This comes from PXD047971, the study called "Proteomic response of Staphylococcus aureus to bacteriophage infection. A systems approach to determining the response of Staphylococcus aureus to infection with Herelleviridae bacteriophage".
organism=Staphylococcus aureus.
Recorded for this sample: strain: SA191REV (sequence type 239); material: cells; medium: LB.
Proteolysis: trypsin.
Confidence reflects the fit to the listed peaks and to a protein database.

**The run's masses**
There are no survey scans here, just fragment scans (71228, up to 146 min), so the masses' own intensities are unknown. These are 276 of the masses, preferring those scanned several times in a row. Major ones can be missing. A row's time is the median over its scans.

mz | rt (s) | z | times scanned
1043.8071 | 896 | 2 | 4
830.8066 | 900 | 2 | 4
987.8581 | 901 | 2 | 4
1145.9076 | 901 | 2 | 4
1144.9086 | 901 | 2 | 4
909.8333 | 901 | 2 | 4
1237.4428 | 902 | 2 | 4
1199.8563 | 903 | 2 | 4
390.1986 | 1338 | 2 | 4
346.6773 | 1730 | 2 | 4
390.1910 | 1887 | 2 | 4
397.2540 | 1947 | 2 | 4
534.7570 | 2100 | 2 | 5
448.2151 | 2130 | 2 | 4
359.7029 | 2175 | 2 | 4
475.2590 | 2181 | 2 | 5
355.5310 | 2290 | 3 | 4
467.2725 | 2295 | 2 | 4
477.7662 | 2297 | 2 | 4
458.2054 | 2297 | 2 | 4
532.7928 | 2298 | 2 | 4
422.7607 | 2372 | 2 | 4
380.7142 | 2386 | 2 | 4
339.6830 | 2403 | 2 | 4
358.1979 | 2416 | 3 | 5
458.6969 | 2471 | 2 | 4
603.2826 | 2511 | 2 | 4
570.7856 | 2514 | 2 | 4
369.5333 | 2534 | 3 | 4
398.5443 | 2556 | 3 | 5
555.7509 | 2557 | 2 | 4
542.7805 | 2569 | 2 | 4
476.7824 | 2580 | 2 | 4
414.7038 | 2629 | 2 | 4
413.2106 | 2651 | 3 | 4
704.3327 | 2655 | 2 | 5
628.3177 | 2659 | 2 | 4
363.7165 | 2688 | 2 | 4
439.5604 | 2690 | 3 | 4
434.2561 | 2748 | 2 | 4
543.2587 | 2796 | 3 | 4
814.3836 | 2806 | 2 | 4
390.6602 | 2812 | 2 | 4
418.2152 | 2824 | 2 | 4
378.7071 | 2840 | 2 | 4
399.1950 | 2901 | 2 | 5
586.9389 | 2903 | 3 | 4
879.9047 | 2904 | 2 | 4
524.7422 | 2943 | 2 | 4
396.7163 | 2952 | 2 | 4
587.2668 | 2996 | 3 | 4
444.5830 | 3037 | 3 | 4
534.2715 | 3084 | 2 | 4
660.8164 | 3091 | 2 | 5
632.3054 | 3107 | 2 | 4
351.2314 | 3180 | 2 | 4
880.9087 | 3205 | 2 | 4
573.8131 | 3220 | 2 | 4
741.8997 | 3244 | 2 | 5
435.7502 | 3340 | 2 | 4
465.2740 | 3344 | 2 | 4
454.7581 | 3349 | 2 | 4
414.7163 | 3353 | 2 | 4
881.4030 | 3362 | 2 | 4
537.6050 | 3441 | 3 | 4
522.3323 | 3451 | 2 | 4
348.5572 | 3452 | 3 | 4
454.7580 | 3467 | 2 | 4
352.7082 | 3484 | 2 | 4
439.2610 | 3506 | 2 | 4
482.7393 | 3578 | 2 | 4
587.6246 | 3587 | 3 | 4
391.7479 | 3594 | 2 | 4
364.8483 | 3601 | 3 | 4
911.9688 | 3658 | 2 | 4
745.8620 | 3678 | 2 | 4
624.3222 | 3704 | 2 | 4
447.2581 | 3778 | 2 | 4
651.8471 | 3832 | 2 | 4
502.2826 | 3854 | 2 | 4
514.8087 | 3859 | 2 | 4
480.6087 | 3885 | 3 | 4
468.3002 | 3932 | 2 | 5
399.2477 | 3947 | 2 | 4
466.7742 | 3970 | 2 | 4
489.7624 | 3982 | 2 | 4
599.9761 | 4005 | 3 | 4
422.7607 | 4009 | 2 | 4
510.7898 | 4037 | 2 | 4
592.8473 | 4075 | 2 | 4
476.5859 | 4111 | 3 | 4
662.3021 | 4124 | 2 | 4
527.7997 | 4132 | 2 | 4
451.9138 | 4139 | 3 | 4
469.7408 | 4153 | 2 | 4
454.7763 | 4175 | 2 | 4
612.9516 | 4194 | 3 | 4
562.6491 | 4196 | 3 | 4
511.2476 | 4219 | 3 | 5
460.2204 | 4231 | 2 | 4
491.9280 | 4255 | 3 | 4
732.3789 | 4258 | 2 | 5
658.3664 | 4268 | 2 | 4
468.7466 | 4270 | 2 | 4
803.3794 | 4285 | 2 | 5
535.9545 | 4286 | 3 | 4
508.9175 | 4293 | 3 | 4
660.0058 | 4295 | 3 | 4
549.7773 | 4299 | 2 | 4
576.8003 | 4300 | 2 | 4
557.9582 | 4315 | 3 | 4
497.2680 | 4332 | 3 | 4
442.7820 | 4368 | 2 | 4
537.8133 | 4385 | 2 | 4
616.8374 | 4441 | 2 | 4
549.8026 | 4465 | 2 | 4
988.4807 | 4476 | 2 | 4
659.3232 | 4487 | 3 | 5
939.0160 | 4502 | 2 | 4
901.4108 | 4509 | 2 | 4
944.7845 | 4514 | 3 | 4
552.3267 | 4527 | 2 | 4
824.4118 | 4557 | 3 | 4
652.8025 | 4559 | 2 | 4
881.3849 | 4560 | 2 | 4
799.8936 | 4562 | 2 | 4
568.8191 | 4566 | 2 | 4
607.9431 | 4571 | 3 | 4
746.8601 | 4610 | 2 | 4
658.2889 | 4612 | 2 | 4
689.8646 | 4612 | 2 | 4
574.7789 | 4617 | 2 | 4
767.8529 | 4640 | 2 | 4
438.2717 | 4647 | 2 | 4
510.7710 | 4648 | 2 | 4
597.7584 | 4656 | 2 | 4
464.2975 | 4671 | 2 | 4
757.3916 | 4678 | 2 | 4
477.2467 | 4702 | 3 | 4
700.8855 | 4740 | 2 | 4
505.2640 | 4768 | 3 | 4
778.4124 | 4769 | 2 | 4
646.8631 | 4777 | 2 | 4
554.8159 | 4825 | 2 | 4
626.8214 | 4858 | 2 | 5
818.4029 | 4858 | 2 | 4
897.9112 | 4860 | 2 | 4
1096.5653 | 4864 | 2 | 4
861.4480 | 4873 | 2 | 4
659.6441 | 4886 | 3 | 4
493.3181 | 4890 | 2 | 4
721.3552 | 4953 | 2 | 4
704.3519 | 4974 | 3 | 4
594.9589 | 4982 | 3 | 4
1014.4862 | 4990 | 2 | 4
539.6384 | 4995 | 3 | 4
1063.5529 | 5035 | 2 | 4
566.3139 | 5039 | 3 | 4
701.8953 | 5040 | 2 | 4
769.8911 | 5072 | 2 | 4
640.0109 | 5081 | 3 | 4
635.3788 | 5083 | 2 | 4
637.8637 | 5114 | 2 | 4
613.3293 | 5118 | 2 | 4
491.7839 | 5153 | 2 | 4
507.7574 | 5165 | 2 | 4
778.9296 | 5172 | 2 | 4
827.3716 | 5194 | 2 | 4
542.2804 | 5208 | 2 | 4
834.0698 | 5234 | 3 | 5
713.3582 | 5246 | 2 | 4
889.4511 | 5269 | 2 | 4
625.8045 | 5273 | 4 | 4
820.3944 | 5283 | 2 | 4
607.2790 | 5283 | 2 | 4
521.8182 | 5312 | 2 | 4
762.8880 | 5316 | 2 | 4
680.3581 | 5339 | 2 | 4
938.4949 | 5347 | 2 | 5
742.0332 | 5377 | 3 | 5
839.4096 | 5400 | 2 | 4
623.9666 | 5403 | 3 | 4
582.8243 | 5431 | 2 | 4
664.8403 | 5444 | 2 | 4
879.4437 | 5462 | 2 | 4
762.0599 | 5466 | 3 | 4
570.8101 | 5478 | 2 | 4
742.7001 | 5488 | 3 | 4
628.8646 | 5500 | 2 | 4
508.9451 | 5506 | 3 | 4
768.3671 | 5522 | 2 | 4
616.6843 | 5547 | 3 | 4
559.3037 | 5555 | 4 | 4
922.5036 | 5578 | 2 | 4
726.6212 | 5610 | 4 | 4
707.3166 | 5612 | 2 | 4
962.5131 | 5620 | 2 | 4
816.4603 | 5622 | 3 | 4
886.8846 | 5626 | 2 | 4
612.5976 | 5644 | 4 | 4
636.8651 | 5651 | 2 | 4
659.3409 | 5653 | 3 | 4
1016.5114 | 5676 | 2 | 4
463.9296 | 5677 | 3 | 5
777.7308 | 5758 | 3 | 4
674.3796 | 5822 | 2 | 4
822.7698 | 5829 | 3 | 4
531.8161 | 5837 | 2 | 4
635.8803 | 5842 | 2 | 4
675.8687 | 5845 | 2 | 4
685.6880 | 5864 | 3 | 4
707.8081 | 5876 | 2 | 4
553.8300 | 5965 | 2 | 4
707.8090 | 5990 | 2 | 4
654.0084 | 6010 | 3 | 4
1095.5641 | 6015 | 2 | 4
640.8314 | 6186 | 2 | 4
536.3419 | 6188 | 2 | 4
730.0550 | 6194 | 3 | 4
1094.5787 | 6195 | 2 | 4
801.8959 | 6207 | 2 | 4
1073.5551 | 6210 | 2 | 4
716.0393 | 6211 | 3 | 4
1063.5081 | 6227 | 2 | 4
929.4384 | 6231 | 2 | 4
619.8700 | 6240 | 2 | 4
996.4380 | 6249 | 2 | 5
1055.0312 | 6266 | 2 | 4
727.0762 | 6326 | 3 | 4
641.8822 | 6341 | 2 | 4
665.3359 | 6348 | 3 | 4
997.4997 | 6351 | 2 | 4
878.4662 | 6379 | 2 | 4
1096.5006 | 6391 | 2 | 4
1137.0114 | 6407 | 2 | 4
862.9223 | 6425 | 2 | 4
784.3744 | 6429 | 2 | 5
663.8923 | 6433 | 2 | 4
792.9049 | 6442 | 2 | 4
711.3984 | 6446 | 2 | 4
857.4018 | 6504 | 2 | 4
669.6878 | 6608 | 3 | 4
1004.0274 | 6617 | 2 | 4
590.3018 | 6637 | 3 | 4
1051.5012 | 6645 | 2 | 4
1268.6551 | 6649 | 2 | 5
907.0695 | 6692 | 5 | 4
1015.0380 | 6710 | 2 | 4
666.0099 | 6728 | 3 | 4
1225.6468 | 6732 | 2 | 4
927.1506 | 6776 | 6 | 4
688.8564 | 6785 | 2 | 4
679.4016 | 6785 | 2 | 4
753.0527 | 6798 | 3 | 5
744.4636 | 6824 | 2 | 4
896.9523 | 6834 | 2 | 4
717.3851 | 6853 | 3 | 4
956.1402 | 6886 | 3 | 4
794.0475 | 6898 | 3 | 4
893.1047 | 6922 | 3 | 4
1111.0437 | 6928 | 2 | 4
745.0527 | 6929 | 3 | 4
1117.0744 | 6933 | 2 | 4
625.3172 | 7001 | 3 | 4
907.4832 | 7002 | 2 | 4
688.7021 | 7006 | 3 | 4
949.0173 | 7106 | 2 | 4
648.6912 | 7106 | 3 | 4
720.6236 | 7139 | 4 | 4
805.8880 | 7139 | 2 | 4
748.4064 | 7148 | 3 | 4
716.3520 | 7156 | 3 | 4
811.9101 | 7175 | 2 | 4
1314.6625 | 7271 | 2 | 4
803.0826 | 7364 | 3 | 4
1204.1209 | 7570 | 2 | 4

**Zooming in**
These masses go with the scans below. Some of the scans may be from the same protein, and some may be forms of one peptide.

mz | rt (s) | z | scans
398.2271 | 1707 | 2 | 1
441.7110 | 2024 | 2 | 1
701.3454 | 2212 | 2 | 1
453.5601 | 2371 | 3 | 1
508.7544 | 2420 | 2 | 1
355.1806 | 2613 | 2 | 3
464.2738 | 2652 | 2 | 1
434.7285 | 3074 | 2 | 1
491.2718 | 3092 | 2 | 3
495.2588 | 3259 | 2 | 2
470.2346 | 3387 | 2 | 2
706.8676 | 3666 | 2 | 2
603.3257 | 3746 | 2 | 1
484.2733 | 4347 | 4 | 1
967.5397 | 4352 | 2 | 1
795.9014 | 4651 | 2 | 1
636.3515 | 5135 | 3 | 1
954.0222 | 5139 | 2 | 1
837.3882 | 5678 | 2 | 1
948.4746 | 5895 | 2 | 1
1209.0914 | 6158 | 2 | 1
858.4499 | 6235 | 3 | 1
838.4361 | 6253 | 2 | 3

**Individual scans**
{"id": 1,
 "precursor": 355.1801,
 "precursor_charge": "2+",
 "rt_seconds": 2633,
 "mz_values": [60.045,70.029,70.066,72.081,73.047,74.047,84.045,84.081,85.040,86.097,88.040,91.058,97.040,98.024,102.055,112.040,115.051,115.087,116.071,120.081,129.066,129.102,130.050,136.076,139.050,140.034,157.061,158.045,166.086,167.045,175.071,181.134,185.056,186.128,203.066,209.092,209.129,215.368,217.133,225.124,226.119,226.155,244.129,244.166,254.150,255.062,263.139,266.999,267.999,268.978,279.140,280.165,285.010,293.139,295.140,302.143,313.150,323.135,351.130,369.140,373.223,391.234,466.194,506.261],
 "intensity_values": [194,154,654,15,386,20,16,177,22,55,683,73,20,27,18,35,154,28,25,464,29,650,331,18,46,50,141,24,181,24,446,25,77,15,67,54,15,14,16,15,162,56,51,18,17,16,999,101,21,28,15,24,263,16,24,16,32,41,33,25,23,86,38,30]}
Peptide candidates: none found

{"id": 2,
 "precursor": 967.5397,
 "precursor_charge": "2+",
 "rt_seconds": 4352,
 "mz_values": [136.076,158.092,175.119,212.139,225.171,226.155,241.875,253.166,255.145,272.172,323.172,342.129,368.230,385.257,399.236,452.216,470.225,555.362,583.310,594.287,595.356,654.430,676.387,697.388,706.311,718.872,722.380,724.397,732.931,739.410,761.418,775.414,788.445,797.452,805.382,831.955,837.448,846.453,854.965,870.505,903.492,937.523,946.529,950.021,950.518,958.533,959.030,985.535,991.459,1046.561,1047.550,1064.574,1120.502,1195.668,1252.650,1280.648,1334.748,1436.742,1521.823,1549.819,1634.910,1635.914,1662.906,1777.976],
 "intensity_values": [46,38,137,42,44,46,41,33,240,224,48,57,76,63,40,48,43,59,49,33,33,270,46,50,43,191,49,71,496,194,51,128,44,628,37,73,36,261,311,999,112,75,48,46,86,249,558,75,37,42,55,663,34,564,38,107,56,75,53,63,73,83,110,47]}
Peptide candidates:
1. KPDEIRPLDSEVGILPR (prob. 0.99)
Source protein: Polyribonucleotide nucleotidyltransferase (pnp, Q99UJ8)
Assigned peaks: y_8 at 870.505, b_9 at 1064.574, y_14 2+ at 797.452, y_11 at 1195.668, prec-NH3 2+ at 959.030, y_13 2+ at 732.931, y_15 2+ at 854.965, y_6 at 654.430, y_15-NH3 2+ at 846.453, prec-H2O 2+ at 958.533, y_2-NH3 at 255.145, y_2 at 272.172, b_6 at 739.410, b_13 2+ at 718.872, y_1 at 175.119, b_14 2+ at 775.414, y_16 2+ at 903.492, b_15 at 1662.906, b_11 at 1280.648, a_15 13C at 1635.914, y_3-NH3 at 368.230, y_9 at 985.535, b_13 at 1436.742, a_15 at 1634.910, b_15 2+ at 831.955, b_14 at 1549.819, y_3 at 385.257, y_5 at 555.362, int PDE at 342.129, y_12-NH3 at 1334.748, b_9-NH3 at 1047.550, a_14 at 1521.823, b_6-NH3 at 722.380, b_5 at 583.310, b_4-H2O at 452.216, b_3-H2O at 323.172, b_2 at 226.155, y_12 2+ at 676.387, y_14-H2O 2+ at 788.445, b_4 at 470.225, b_9-H2O at 1046.561, int EIR at 399.236, a_11 at 1252.650, y_1-NH3 at 158.092

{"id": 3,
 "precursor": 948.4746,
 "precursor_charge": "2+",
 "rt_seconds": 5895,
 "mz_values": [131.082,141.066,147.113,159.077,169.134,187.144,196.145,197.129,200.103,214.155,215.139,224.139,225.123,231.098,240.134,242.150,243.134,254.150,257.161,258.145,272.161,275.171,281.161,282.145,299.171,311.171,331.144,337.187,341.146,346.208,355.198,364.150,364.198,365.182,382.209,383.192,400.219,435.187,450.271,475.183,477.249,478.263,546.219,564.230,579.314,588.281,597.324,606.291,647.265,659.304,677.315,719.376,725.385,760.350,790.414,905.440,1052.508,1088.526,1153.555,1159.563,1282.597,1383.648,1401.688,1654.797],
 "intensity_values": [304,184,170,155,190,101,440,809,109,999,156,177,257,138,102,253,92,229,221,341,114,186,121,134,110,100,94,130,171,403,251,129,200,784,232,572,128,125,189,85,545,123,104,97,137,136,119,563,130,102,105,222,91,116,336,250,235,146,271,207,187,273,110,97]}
Peptide candidates: no confident match

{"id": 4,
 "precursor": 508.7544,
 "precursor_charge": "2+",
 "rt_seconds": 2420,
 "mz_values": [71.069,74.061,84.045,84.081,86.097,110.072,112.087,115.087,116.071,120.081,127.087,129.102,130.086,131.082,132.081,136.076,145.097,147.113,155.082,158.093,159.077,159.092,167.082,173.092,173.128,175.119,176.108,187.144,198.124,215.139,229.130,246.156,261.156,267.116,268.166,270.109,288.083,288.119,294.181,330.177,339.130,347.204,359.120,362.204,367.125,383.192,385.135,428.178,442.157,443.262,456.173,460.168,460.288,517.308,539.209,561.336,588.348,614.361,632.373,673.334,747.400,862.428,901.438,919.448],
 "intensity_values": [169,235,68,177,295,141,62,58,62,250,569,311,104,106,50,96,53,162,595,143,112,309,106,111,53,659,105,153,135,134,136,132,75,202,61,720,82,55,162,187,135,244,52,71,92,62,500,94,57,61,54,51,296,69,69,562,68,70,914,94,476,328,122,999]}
Peptide candidates:
1. PGDDATLTAR (prob. 0.99)
Source protein: Polyribonucleotide nucleotidyltransferase (pnp, Q99UJ8)
Assigned peaks: y_9 at 919.448, y_6 at 632.373, b_3 at 270.109, y_1 at 175.119, b_2 at 155.082, a_2 at 127.087, y_5 at 561.336, b_4 at 385.135, y_7 at 747.400, y_8 at 862.428, y_4 at 460.288, immonium L/I at 86.097, y_3 at 347.204, immonium T at 74.061, y_3-NH3 at 330.177, int TL-CO at 187.144, y_1-NH3 at 158.093, y_2-NH3 at 229.130, int TL at 215.139, y_2 at 246.156, y_9-H2O at 901.438, int AT at 173.092, a_5 at 428.178, b_4-H2O at 367.125, int GDD at 288.083, y_6-H2O at 614.361, b_6-H2O at 539.209, immonium R-NH3 at 112.087, y_4-NH3 at 443.262, int DAT at 288.119, b_5 at 456.173, int AT-CO at 145.097, int GDDA at 359.120

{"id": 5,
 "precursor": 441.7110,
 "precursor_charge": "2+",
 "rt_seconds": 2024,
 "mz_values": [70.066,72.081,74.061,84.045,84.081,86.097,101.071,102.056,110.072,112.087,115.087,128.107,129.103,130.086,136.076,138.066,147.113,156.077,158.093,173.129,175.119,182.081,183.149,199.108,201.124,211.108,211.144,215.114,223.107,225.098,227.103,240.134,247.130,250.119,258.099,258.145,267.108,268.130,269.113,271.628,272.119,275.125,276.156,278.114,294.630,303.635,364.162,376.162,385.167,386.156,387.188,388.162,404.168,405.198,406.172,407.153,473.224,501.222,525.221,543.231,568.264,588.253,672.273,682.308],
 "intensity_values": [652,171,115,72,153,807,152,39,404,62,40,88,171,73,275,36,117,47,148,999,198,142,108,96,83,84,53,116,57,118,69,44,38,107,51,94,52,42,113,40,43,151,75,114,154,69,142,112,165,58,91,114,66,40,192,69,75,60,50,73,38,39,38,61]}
Peptide candidates:
1. TVNYEEK (prob. 0.85)
Source protein: Polyribonucleotide nucleotidyltransferase (pnp, Q99UJ8)
Assigned peaks: a_2 at 173.129, immonium Y at 136.076, immonium V at 72.081, y_1-H2O at 129.103, immonium K-NH3 at 84.081, y_1 at 147.113, a_1 at 74.061, y_2-H2O at 258.145, y_3-H2O at 387.188, b_2 at 201.124, y_2 at 276.156, y_1-NH3 at 130.086, immonium E-H2O at 84.045, y_5 at 682.308, y_3 at 405.198, immonium E at 102.056, y_4 at 568.264

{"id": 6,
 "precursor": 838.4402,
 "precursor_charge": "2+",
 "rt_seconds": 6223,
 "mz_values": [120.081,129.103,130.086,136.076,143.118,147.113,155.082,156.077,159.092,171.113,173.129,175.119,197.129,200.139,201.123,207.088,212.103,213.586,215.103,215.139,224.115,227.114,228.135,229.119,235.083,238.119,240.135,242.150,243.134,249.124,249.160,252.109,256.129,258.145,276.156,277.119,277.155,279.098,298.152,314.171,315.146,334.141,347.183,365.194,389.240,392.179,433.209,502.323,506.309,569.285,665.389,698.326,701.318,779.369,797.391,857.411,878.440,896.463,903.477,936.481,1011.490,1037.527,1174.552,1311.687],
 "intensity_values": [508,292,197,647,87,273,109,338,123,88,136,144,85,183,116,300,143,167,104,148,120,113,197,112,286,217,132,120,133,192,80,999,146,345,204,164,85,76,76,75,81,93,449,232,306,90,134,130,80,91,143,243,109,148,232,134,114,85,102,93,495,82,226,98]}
Peptide candidates:
1. HNIGFEVVDYILEK (prob. 0.99)
Source protein: Peptidyl-tRNA hydrolase (pth, Q6YP15)
Assigned peaks: b_2 at 252.109, immonium Y at 136.076, immonium F at 120.081, b_9 at 1011.490, b_3-H2O at 347.183, y_2-H2O at 258.145, y_3 at 389.240, y_1-H2O at 129.103, b_2-NH3 at 235.083, y_1 at 147.113, b_6 at 698.326, b_3 at 365.194, b_7 at 797.391, b_10 at 1174.552, y_2 at 276.156, int NI at 228.135, y_1-NH3 at 130.086, int FE-CO at 249.124, int NI-CO at 200.139, int FE at 277.119, int LE-CO at 215.139, y_5 at 665.389, int GFEV at 433.209, int LE at 243.134, y_4 at 502.323, a_2 at 224.115, int EV-CO at 201.123, int EV at 229.119, int VD at 215.103, y_11 at 1311.687, int GFE at 334.141, b_5 at 569.285, int DYI at 392.179, int IG at 171.113, int IG-CO at 143.118, b_8 at 896.463, int YI at 277.155, int YI-CO at 249.160, int DY at 279.098, int VVD at 314.171

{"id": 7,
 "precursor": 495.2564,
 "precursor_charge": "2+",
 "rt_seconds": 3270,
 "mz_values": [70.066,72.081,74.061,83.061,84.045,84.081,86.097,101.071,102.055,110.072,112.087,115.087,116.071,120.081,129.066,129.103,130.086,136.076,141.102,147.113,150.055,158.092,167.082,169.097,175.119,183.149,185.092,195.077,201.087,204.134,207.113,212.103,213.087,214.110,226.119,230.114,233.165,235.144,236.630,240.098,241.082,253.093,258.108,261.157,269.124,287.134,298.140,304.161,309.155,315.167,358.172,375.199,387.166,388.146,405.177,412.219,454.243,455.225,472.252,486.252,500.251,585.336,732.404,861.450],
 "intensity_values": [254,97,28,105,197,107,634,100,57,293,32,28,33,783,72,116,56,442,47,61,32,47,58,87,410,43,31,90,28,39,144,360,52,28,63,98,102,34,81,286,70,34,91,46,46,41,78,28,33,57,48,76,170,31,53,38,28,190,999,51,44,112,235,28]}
Peptide candidates:
1. QEFIPAER (prob. 0.99)
Source protein: Polyribonucleotide nucleotidyltransferase (pnp, Q99UJ8)
Assigned peaks: y_4 at 472.252, immonium F at 120.081, immonium L/I at 86.097, y_1 at 175.119, b_2-H2O at 240.098, immonium P at 70.066, y_6 at 732.404, immonium E-H2O at 84.045, y_4-NH3 at 455.225, b_3-H2O at 387.166, y_5 at 585.336, a_1 at 101.071, a_2 at 230.114, b_2 at 258.108, int PA at 169.097, y_4 2+ at 236.630, int PAE at 298.140, y_3 at 375.199, b_2-NH3 at 241.082, immonium E at 102.055, b_3 at 405.177, prec-H2O 2+ at 486.252, y_3-NH3 at 358.172, int PA-CO at 141.102, y_1-NH3 at 158.092, b_4-H2O at 500.251, y_2-NH3 at 287.134, immonium R-NH3 at 112.087, b_3-NH3 at 388.146, int AE at 201.087, y_4-H2O at 454.243, y_7 at 861.450, y_2 at 304.161

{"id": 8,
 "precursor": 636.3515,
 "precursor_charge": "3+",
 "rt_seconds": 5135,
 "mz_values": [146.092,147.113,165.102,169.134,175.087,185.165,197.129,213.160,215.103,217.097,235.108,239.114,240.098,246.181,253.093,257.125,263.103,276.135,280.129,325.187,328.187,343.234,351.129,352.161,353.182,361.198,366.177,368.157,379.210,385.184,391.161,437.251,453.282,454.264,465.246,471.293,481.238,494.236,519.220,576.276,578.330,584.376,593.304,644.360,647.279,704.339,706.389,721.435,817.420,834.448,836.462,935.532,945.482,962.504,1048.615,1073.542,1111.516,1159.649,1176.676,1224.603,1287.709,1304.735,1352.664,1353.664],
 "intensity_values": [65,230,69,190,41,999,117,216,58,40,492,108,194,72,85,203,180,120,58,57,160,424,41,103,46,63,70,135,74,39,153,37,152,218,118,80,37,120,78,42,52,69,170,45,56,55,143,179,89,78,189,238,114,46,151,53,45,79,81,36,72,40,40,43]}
Peptide candidates:
1. LVDFQQQIVDHIQPVK (prob. 0.99)
Source protein: Polyribonucleotide nucleotidyltransferase (pnp, Q99UJ8)
Assigned peaks: a_2 at 185.165, int DF-CO at 235.108, y_3 at 343.234, y_8 at 935.532, y_1 at 147.113, y_4-NH3 at 454.264, b_2 at 213.160, int QQ at 257.125, int PV-CO at 169.134, y_7 at 836.462, int DF at 263.103, y_6 at 721.435, b_3 at 328.187, int DFQ at 391.161, y_4-H2O at 453.282, y_9 at 1048.615, int FQ at 276.135, int DHIQ at 494.236, int IVDH at 465.246, int PV at 197.129, int VDH at 352.161, int DH at 253.093, y_10 at 1176.676, y_4 at 471.293, y_10-NH3 at 1159.649, int DFQQ at 519.220, int HIQ at 379.210, y_11-NH3 at 1287.709, y_2 at 246.181, int DHI at 366.177, y_5 at 584.376, int VD at 215.103, int QPV at 325.187, y_11-NH3 2+ at 644.360, y_11 at 1304.735, int QQQ at 385.184

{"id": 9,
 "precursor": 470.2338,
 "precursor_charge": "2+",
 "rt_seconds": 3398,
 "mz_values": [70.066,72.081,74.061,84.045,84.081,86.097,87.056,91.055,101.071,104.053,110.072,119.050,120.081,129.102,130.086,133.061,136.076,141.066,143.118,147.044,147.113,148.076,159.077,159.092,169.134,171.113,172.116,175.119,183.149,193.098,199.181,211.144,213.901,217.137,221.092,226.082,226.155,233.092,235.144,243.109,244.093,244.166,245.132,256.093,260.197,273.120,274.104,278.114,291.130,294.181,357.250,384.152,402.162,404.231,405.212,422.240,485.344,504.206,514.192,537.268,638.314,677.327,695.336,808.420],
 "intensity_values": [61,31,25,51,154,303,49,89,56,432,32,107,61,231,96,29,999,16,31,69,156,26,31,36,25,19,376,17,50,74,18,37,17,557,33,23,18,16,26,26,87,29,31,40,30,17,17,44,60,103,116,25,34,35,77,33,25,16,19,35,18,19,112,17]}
Peptide candidates:
1. MLGTDQFK (prob. 0.99)
Source protein: Peptidyl-tRNA hydrolase (pth, Q6YP15)
Assigned peaks: a_2 at 217.137, immonium M at 104.053, immonium L/I at 86.097, y_1-H2O at 129.102, y_1 at 147.113, immonium K-NH3 at 84.081, y_6 at 695.336, y_2 at 294.181, y_1-NH3 at 130.086, y_3-NH3 at 405.212, immonium F at 120.081, immonium Q at 101.071, immonium Q-NH3 at 84.045, int GTD-H2O at 256.093, y_4 at 537.268, y_3-H2O at 404.231, int GTDQ at 402.162, y_3 at 422.240, b_2 at 245.132, immonium T at 74.061, y_6-H2O at 677.327, y_5 at 638.314, y_7 at 808.420, int GTD at 274.104

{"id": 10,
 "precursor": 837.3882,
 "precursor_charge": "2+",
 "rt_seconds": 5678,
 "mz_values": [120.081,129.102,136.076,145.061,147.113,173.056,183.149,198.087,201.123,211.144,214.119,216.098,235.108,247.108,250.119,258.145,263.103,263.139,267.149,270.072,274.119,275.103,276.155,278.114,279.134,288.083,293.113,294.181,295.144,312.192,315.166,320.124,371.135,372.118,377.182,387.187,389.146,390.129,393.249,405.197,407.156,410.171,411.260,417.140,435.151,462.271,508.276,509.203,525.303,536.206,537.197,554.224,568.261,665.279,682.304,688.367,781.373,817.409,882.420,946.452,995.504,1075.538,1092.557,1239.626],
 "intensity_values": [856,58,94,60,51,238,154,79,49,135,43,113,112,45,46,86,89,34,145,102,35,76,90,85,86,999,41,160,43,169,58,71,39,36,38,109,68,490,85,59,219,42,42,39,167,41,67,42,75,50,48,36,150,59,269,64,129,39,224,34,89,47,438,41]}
Relative to scan 5, this peptide measures about 791.35 Da heavier. The peaks in common include scan 5's y_1, y_2, y_3, y_4 and y_5.
Peptide candidates:
1. DGDFFPLTVNYEEK (prob. 0.99)
Source protein: Polyribonucleotide nucleotidyltransferase (pnp, Q99UJ8)
Assigned peaks: b_3 at 288.083, immonium F at 120.081, y_9 at 1092.557, y_5 at 682.304, b_2 at 173.056, y_7 at 882.420, a_4 at 407.156, int PLT at 312.192, b_4 at 435.151, int PLT-H2O at 294.181, int PL-CO at 183.149, y_4 at 568.261, int FF-CO at 267.149, int PL at 211.144, y_6 at 781.373, int DF-CO at 235.108, y_3-H2O at 387.187, b_3-H2O at 270.072, immonium Y at 136.076, y_2 at 276.155, int DF at 263.103, y_8 at 995.504, y_2-H2O at 258.145, int NY at 278.114, int YE-H2O at 275.103, int PLTVN at 525.303, int GDF at 320.124, int PLTVNY at 688.367, a_2 at 145.061, y_3 at 405.197, y_5-NH3 at 665.279, y_1-H2O at 129.102, int TVN at 315.166, y_1 at 147.113, int TV at 201.123, y_9-NH3 at 1075.538, int NY-CO at 250.119, int FF at 295.144, int VN at 214.119, int PLTV at 411.260, int DFF at 410.171, int YE at 293.113, y_10 at 1239.626, b_4-H2O at 417.140, int VNY at 377.182

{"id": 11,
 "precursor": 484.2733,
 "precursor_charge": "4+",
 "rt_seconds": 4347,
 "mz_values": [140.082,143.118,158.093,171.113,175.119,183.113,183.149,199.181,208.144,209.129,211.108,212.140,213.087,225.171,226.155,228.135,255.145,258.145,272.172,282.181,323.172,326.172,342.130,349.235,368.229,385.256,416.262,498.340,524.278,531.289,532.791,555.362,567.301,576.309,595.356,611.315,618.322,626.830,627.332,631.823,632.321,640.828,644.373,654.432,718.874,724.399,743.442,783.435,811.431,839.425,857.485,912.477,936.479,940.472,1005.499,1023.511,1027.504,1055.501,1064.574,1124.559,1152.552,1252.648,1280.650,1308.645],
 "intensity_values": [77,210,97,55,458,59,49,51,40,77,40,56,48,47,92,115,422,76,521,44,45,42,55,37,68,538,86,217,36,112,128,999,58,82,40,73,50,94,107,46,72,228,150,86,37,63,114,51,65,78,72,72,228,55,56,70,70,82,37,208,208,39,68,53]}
The same neutral mass as scan 2, at another charge and at about the same time. Shared peaks include scan 2's b_9, b_11, b_13 2+, y_1, y_2, y_3, y_5 and y_6.
Peptide candidates:
1. KPDEIRPLDSEVGILPR (prob. 0.99)
Source protein: Polyribonucleotide nucleotidyltransferase (pnp, Q99UJ8)
Assigned peaks: y_5 at 555.362, y_3 at 385.256, y_2 at 272.172, y_1 at 175.119, y_2-NH3 at 255.145, b_11 2+ at 640.828, y_4 at 498.340, int GI-CO at 143.118, b_9 2+ at 532.791, y_1-NH3 at 158.093, b_2 at 226.155, y_6 at 654.432, b_10 2+ at 576.309, b_2-NH3 at 209.129, int PDEIR at 611.315, b_11-NH3 2+ at 632.321, b_11 at 1280.650, y_3-NH3 at 368.229, b_10-H2O 2+ at 567.301, int GI at 171.113, int PDE at 342.130, int PD at 213.087, b_11-H2O 2+ at 631.823, b_3-H2O at 323.172, int PLD at 326.172, b_2-H2O at 208.144, a_11 at 1252.648, b_13 2+ at 718.874, b_9 at 1064.574, b_9-NH3 2+ at 524.278

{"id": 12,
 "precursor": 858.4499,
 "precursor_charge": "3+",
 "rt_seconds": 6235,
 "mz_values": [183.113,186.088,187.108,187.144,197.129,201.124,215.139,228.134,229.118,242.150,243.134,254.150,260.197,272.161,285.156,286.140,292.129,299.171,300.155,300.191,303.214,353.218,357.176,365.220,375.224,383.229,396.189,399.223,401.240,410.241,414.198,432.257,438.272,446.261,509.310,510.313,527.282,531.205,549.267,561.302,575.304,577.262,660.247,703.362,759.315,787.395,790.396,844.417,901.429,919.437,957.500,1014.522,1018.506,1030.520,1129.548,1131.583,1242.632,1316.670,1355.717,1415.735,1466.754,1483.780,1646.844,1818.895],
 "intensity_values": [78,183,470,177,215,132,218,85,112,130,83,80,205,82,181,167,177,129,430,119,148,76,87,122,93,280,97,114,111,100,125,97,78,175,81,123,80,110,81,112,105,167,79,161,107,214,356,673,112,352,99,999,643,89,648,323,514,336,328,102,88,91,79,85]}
Peptide candidates:
1. SVLTLGALGDYQLIDGLGPEEEKR (prob. 0.99)
Source protein: Polyribonucleotide nucleotidyltransferase (pnp, Q99UJ8)
Assigned peaks: y_9 at 1014.522, y_7 at 844.417, y_10 at 1129.548, y_11 at 1242.632, b_2 at 187.108, y_12 at 1355.717, b_4-H2O at 383.229, int LT at 215.139, int LT-H2O at 197.129, y_6 at 787.395, int YQ at 292.129, int LT-CO at 187.144, int LGD at 286.140, y_2 at 303.214, int ID-CO at 201.124, int QL at 242.150, int GALG at 299.171, y_7-NH3 2+ at 414.198, b_3 at 300.191, int LIDG at 399.223, y_4 at 561.302, y_16-NH3 2+ at 901.429, int ID at 229.118, b_4 at 401.240, y_8 at 957.500, y_3 at 432.257, y_13 at 1483.780, y_19 2+ at 1030.520, y_13-NH3 at 1466.754, int ALGD at 357.176, y_16 at 1818.895, int GLG at 228.134, int TLG at 272.161, int TLG-H2O at 254.150, y_14 at 1646.844

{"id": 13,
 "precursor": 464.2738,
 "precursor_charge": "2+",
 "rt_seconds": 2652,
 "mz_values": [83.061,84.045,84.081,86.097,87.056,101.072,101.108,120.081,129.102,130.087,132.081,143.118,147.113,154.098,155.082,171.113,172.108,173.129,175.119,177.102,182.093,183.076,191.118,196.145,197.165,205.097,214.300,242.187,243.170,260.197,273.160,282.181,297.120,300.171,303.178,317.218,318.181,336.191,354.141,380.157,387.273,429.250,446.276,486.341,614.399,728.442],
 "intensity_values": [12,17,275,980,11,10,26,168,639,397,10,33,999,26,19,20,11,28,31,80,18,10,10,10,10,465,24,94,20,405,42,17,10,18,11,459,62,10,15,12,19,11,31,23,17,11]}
Peptide candidates:
1. QANGAVLVR (prob. 0.65)
Source protein: Polyribonucleotide nucleotidyltransferase (pnp, Q99UJ8), if the peptide is right
Assigned peaks: immonium L/I at 86.097, y_1 at 175.119, y_4 at 486.341, y_3 at 387.273, b_2-H2O at 182.093, y_6 at 614.399, immonium Q-NH3 at 84.045, b_4-NH3 at 354.141, y_7 at 728.442, immonium N at 87.056, a_2 at 172.108, a_1 at 101.072, b_2-NH3 at 183.076, b_3-NH3 at 297.120

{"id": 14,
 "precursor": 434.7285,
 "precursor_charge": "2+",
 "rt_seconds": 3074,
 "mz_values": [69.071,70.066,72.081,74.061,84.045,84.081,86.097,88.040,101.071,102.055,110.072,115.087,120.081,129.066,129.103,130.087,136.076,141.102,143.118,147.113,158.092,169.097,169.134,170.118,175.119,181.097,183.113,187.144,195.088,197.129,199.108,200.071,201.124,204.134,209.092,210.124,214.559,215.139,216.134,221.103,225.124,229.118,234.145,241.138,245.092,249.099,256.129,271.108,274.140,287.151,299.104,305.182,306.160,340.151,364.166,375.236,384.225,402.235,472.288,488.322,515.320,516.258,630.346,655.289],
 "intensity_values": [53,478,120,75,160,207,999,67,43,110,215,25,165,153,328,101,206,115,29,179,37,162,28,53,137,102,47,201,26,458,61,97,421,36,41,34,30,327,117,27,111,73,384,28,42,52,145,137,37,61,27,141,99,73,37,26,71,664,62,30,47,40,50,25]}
Peptide candidates: not identified

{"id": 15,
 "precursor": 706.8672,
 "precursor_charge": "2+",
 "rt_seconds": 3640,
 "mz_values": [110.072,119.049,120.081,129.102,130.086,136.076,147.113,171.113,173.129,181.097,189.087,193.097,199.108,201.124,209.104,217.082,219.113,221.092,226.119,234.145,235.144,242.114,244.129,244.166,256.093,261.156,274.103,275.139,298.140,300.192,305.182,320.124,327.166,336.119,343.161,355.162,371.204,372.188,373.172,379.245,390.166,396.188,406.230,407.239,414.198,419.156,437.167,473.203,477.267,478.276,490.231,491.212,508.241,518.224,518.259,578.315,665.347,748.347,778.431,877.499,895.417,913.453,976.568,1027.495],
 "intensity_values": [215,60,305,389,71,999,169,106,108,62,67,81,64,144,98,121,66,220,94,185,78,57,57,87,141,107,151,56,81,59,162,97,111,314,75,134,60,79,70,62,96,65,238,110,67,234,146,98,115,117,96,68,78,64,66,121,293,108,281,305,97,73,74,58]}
Peptide candidates:
1. YGDTVVLSTATASK (prob. 0.99)
Source protein: Polyribonucleotide nucleotidyltransferase (pnp, Q99UJ8)
Assigned peaks: immonium Y at 136.076, y_1-H2O at 129.102, b_3 at 336.119, y_9 at 877.499, y_7 at 665.347, y_8 at 778.431, y_4 at 406.230, b_4-H2O at 419.156, b_2 at 221.092, y_2 at 234.145, y_1 at 147.113, y_3 at 305.182, int GDT at 274.103, b_4 at 437.167, int TV at 201.124, int GDT-H2O at 256.093, int DT at 217.082, y_6 at 578.315, y_5 at 477.267, int TV-CO at 173.129, int ATA-H2O at 226.119, a_2 at 193.097, y_10 at 976.568, y_1-NH3 at 130.086, int GDTV at 373.172, int ST at 189.087, b_5-H2O at 518.224, int TVV at 300.192, int ATA at 244.129
Apparently also in the isolation window: IGVHASSFNNPTFTEEQNK [z=3] - b_2 at 171.113, y_2 at 261.156, b_4 at 407.239, b_5 at 478.276, y_4 at 518.259, y_6 at 748.347, y_7 at 895.417, b_9 at 913.453, b_10 at 1027.495

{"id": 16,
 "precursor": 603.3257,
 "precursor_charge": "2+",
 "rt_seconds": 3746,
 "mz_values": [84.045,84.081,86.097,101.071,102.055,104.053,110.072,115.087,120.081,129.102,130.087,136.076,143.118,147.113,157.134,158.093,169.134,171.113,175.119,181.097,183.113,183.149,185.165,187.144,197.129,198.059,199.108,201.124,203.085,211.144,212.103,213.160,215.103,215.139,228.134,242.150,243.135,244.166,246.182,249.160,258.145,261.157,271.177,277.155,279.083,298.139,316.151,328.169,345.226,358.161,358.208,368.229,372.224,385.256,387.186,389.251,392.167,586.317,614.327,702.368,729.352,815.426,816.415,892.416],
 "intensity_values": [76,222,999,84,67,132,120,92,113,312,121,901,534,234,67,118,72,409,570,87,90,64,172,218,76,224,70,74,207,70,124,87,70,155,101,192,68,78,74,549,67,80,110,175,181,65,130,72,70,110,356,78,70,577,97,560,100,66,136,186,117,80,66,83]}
Peptide candidates:
1. YIINPTVEEK (prob. 0.90)
Source protein: Polyribonucleotide nucleotidyltransferase (pnp, Q99UJ8)
Assigned peaks: immonium L/I at 86.097, immonium Y at 136.076, a_2 at 249.160, y_1-H2O at 129.102, y_1 at 147.113, immonium K-NH3 at 84.081, y_6 at 702.368, b_2 at 277.155, y_1-NH3 at 130.087, int VEE at 358.161, y_3-H2O at 387.186, immonium E-H2O at 84.045, b_3-H2O at 372.224, immonium E at 102.055, y_2-H2O at 258.145, y_7 at 816.415

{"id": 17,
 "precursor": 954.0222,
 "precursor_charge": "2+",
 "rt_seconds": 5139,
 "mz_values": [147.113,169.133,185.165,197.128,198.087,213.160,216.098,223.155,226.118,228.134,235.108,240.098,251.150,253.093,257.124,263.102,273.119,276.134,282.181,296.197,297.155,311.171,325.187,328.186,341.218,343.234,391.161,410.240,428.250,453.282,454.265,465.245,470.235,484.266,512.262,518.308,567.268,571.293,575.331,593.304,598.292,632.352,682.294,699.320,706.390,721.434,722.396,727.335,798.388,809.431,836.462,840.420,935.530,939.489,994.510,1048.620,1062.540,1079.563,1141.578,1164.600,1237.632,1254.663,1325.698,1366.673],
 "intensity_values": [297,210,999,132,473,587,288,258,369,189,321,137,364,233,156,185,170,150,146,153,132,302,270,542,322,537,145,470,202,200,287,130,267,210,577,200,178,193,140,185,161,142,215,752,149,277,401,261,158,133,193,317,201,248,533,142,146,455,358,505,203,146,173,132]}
Same neutral mass as scan 8, in a different charge state and at about the same time. Shared peaks include scan 8's b_2, b_3, y_1, y_3, y_6, y_7, y_8 and y_9.
Peptide candidates:
1. LVDFQQQIVDHIQPVK (prob. 0.99)
Source protein: Polyribonucleotide nucleotidyltransferase (pnp, Q99UJ8)
Assigned peaks: a_2 at 185.165, b_2 at 213.160, b_3 at 328.186, y_3 at 343.234, int QIV at 341.218, y_1 at 147.113, y_4-NH3 at 454.265, y_6 at 721.434, int QPV at 325.187, y_8 at 935.530, y_4-H2O at 453.282, y_7 at 836.462, int DFQ at 391.161, y_9 at 1048.620, int IVDH at 465.245

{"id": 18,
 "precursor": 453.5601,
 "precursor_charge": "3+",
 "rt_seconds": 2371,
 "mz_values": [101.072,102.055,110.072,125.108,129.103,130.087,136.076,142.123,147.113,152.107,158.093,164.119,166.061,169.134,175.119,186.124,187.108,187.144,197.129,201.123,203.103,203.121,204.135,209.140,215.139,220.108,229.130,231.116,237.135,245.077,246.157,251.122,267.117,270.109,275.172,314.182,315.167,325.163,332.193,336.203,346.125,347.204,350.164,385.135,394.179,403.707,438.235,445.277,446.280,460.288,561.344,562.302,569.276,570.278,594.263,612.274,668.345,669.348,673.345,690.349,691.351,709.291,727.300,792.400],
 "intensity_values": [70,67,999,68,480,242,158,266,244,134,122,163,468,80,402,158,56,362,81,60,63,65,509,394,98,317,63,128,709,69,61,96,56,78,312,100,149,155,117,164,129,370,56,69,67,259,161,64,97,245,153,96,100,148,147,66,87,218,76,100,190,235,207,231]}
Relative to scan 4, the neutral mass is about 342.16 Da heavier. The peaks in common include that scan's y_1, y_2, y_3 and y_4. Moved by the same mass: that scan's b_3 to 612.274 (b_6 here), b_4 to 727.300 (b_7 here).
Peptide candidates:
1. EGRPGDDATLTAR (prob. 0.99)
Source protein: Polyribonucleotide nucleotidyltransferase (pnp, Q99UJ8)
Assigned peaks: y_1 at 175.119, y_3 at 347.204, y_4 at 460.288, b_7-H2O at 709.291, b_7 at 727.300, b_3-H2O at 325.163, b_6-H2O at 594.263, y_1-NH3 at 158.093, a_1 at 102.055, b_6 at 612.274, y_2-NH3 at 229.130, y_2 at 246.157

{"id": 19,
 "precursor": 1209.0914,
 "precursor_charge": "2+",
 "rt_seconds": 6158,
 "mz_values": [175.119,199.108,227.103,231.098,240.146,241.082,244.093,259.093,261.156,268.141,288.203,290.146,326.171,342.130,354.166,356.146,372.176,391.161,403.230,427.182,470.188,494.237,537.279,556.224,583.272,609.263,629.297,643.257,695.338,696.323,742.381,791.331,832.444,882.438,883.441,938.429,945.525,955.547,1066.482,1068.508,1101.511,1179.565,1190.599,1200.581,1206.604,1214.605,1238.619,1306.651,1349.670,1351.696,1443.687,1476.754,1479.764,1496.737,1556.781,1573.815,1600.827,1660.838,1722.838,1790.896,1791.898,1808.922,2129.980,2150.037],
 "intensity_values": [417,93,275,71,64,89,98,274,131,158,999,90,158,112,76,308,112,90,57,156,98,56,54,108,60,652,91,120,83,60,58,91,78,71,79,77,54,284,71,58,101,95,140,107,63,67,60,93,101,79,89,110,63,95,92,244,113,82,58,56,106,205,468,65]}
Peptide candidates:
1. EEIVNEFIDEEDPENELLIK (prob. 0.80)
2. LSPEEAESPGITMEITEELVNK picked at isotope +1 (prob. 0.10)
More than one peptide fits the precursor and some of the fragments.
Source protein: Polyribonucleotide nucleotidyltransferase (pnp, Q99UJ8), if the peptide is right
Assigned peaks (first sequence): y_8 at 955.547, b_2 at 259.093, b_3 at 372.176, prec-NH3 2+ at 1200.581, y_13 at 1556.781, y_12 at 1443.687, b_2-H2O at 241.082, b_3-H2O at 354.166, a_2 at 231.098, b_6-H2O at 696.323

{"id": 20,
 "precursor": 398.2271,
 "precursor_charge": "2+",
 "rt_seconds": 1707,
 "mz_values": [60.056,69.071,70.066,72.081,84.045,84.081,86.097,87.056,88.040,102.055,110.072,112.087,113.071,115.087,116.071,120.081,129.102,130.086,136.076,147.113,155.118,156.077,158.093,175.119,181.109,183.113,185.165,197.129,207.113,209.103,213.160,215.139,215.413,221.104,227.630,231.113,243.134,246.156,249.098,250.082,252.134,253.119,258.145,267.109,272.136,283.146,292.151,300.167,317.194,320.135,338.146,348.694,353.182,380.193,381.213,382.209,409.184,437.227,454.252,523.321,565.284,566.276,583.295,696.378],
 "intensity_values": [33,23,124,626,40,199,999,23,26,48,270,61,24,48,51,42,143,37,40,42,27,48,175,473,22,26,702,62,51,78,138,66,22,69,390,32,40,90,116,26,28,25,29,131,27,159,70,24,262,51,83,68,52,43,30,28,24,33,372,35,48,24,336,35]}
Peptide candidates:
1. VIEHAAR (prob. 0.99)
Source protein: Peptidyl-tRNA hydrolase (pth, Q6YP15)
Assigned peaks: immonium L/I at 86.097, a_2 at 185.165, immonium V at 72.081, y_1 at 175.119, y_4 2+ at 227.630, y_4 at 454.252, y_5 at 583.295, immonium H at 110.072, y_3 at 317.194, y_1-NH3 at 158.093, y_5-H2O 2+ at 283.146, b_2 at 213.160, int EH at 267.109, int EH-H2O at 249.098, y_2 at 246.156, int EHA at 338.146, int HA at 209.103, y_5 2+ at 292.151, y_6 2+ at 348.694, int IE-CO at 215.139, immonium R-NH3 at 112.087, int EHA-H2O at 320.135, immonium E at 102.055, y_5-H2O at 565.284, int IEH at 380.193, immonium E-H2O at 84.045, int IE at 243.134, y_6 at 696.378, y_4-NH3 at 437.227, y_3-NH3 at 300.167, int EHAA at 409.184, int HA-CO at 181.109

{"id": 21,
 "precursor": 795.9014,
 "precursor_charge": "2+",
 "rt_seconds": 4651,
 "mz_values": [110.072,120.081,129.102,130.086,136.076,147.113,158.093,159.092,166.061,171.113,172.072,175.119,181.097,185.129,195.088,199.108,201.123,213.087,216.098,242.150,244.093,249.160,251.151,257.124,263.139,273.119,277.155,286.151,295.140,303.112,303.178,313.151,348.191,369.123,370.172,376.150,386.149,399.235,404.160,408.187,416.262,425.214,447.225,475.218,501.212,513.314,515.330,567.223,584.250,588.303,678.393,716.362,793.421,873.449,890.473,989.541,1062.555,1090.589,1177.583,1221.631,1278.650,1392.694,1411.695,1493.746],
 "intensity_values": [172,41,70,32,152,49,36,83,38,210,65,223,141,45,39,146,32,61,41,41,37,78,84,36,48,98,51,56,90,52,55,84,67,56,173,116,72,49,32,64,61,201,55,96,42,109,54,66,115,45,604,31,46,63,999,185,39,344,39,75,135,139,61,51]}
Peptide candidates:
1. PTNGMTVPDYVLQR (prob. 0.99)
Source protein: Peptidyl-tRNA hydrolase (pth, Q6YP15)
Assigned peaks: y_7 at 890.473, y_5 at 678.393, y_9 at 1090.589, y_1 at 175.119, a_2 at 171.113, y_8 at 989.541, b_4 at 370.172, immonium Y at 136.076, b_2 at 199.108, b_2-H2O at 181.097, y_12 at 1392.694, y_11 at 1278.650, int PDY at 376.150, b_6-H2O at 584.250, int TNG at 273.119, int VPDY at 475.218, b_3-H2O at 295.140, b_3 at 313.151, y_10 at 1221.631, int NG at 172.072, y_7-NH3 at 873.449, int PD at 213.087, y_3 at 416.262, y_2-NH3 at 286.151, y_2 at 303.178, y_4 at 515.330, int NGM at 303.112, y_13 at 1493.746, y_3-NH3 at 399.235, int YV at 263.139, y_6 at 793.421, int PDYVL at 588.303, b_5 at 501.212, int LQ at 242.150, int TN at 216.098, y_1-NH3 at 158.093, int TV at 201.123, int TNGM at 404.160, int PDYVLQ at 716.362

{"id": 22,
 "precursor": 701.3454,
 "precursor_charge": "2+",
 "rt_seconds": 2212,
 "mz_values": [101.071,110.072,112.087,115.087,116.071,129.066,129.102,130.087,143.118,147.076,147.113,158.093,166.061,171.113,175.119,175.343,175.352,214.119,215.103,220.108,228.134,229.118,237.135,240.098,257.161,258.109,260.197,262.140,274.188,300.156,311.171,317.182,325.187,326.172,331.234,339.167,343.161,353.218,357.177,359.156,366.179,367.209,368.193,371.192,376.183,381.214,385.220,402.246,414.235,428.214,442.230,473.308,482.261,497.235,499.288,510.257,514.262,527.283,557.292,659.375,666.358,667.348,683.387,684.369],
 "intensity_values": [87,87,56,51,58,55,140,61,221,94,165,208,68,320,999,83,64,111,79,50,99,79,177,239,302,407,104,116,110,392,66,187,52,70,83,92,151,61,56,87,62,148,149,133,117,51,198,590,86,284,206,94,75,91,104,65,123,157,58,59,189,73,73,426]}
Peptide candidates: unknown

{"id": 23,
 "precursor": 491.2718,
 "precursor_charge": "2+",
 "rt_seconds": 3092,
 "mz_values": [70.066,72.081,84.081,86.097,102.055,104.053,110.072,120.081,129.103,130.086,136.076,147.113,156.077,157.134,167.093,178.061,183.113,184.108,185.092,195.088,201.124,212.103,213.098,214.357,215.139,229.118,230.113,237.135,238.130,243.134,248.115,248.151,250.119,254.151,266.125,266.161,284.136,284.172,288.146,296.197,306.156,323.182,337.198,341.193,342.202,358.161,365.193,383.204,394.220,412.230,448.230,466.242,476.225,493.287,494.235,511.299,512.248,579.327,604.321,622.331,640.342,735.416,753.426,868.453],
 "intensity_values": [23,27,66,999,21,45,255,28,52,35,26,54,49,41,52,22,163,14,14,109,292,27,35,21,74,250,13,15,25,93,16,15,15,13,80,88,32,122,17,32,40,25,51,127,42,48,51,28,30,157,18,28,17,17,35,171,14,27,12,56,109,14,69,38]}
Peptide candidates:
1. LDLEVAGHK (prob. 0.99)
Source protein: Polyribonucleotide nucleotidyltransferase (pnp, Q99UJ8)
Assigned peaks: immonium L/I at 86.097, a_2 at 201.124, immonium H at 110.072, b_2 at 229.118, y_5 at 511.299, y_4 at 412.230, y_3 at 341.193, y_2 at 284.172, y_6 at 640.342, int GH at 195.088, int LE at 243.134, y_2-H2O at 266.161, int AGH at 266.125, int LE-CO at 215.139, y_7 at 753.426, immonium K-NH3 at 84.081, y_6-H2O at 622.331, y_1 at 147.113, int GH-CO at 167.093, y_1-H2O at 129.103, int VAGH at 365.193, int DLE at 358.161, b_3 at 342.202, y_8 at 868.453, y_1-NH3 at 130.086, y_4-H2O at 394.220, immonium V at 72.081, y_3-H2O at 323.182, immonium E at 102.055, y_7-H2O at 735.416

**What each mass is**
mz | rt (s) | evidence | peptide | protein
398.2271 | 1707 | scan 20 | VIEHAAR | pth
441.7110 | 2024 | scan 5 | TVNYEEK | pnp
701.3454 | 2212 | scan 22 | unknown | -
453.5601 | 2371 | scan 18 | EGRPGDDATLTAR | pnp
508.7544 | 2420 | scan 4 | PGDDATLTAR | pnp
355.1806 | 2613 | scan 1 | unknown | -
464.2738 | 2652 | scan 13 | QANGAVLVR (uncertain) | pnp, if the peptide is right
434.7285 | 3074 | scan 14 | unknown | -
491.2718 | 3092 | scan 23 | LDLEVAGHK | pnp
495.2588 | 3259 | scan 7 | QEFIPAER | pnp
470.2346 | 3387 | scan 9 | MLGTDQFK | pth
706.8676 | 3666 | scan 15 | YGDTVVLSTATASK | pnp
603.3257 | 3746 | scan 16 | YIINPTVEEK | pnp
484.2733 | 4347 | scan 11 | KPDEIRPLDSEVGILPR | pnp
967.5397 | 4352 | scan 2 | KPDEIRPLDSEVGILPR | pnp
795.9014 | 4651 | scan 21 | PTNGMTVPDYVLQR | pth
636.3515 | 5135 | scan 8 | LVDFQQQIVDHIQPVK | pnp
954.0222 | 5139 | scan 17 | LVDFQQQIVDHIQPVK | pnp
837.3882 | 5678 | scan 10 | DGDFFPLTVNYEEK | pnp
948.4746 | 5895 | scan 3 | unknown | -
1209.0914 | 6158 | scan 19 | EEIVNEFIDEEDPENELLIK (uncertain) | pnp, if the peptide is right
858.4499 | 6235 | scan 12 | SVLTLGALGDYQLIDGLGPEEEKR | pnp
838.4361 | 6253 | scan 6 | HNIGFEVVDYILEK | pth

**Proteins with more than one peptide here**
- Scans 2, 4, 5, 7, 8, 10, 11, 12, 15, 16, 17, 18 and 23: 11 peptides of Polyribonucleotide nucleotidyltransferase (pnp, Q99UJ8). These scans cover residues 36-49, 53-66, 81-93, 161-170, 175-183, 215-238, 324-340 and 356-379 of its 698 residues. Scans 13 and 19 may belong here too.
- Scans 6, 9, 20 and 21: 4 peptides of Peptidyl-tRNA hydrolase (pth, Q6YP15). These scans cover residues 19-32, 120-127, 136-149 and 161-167 of its 190 residues.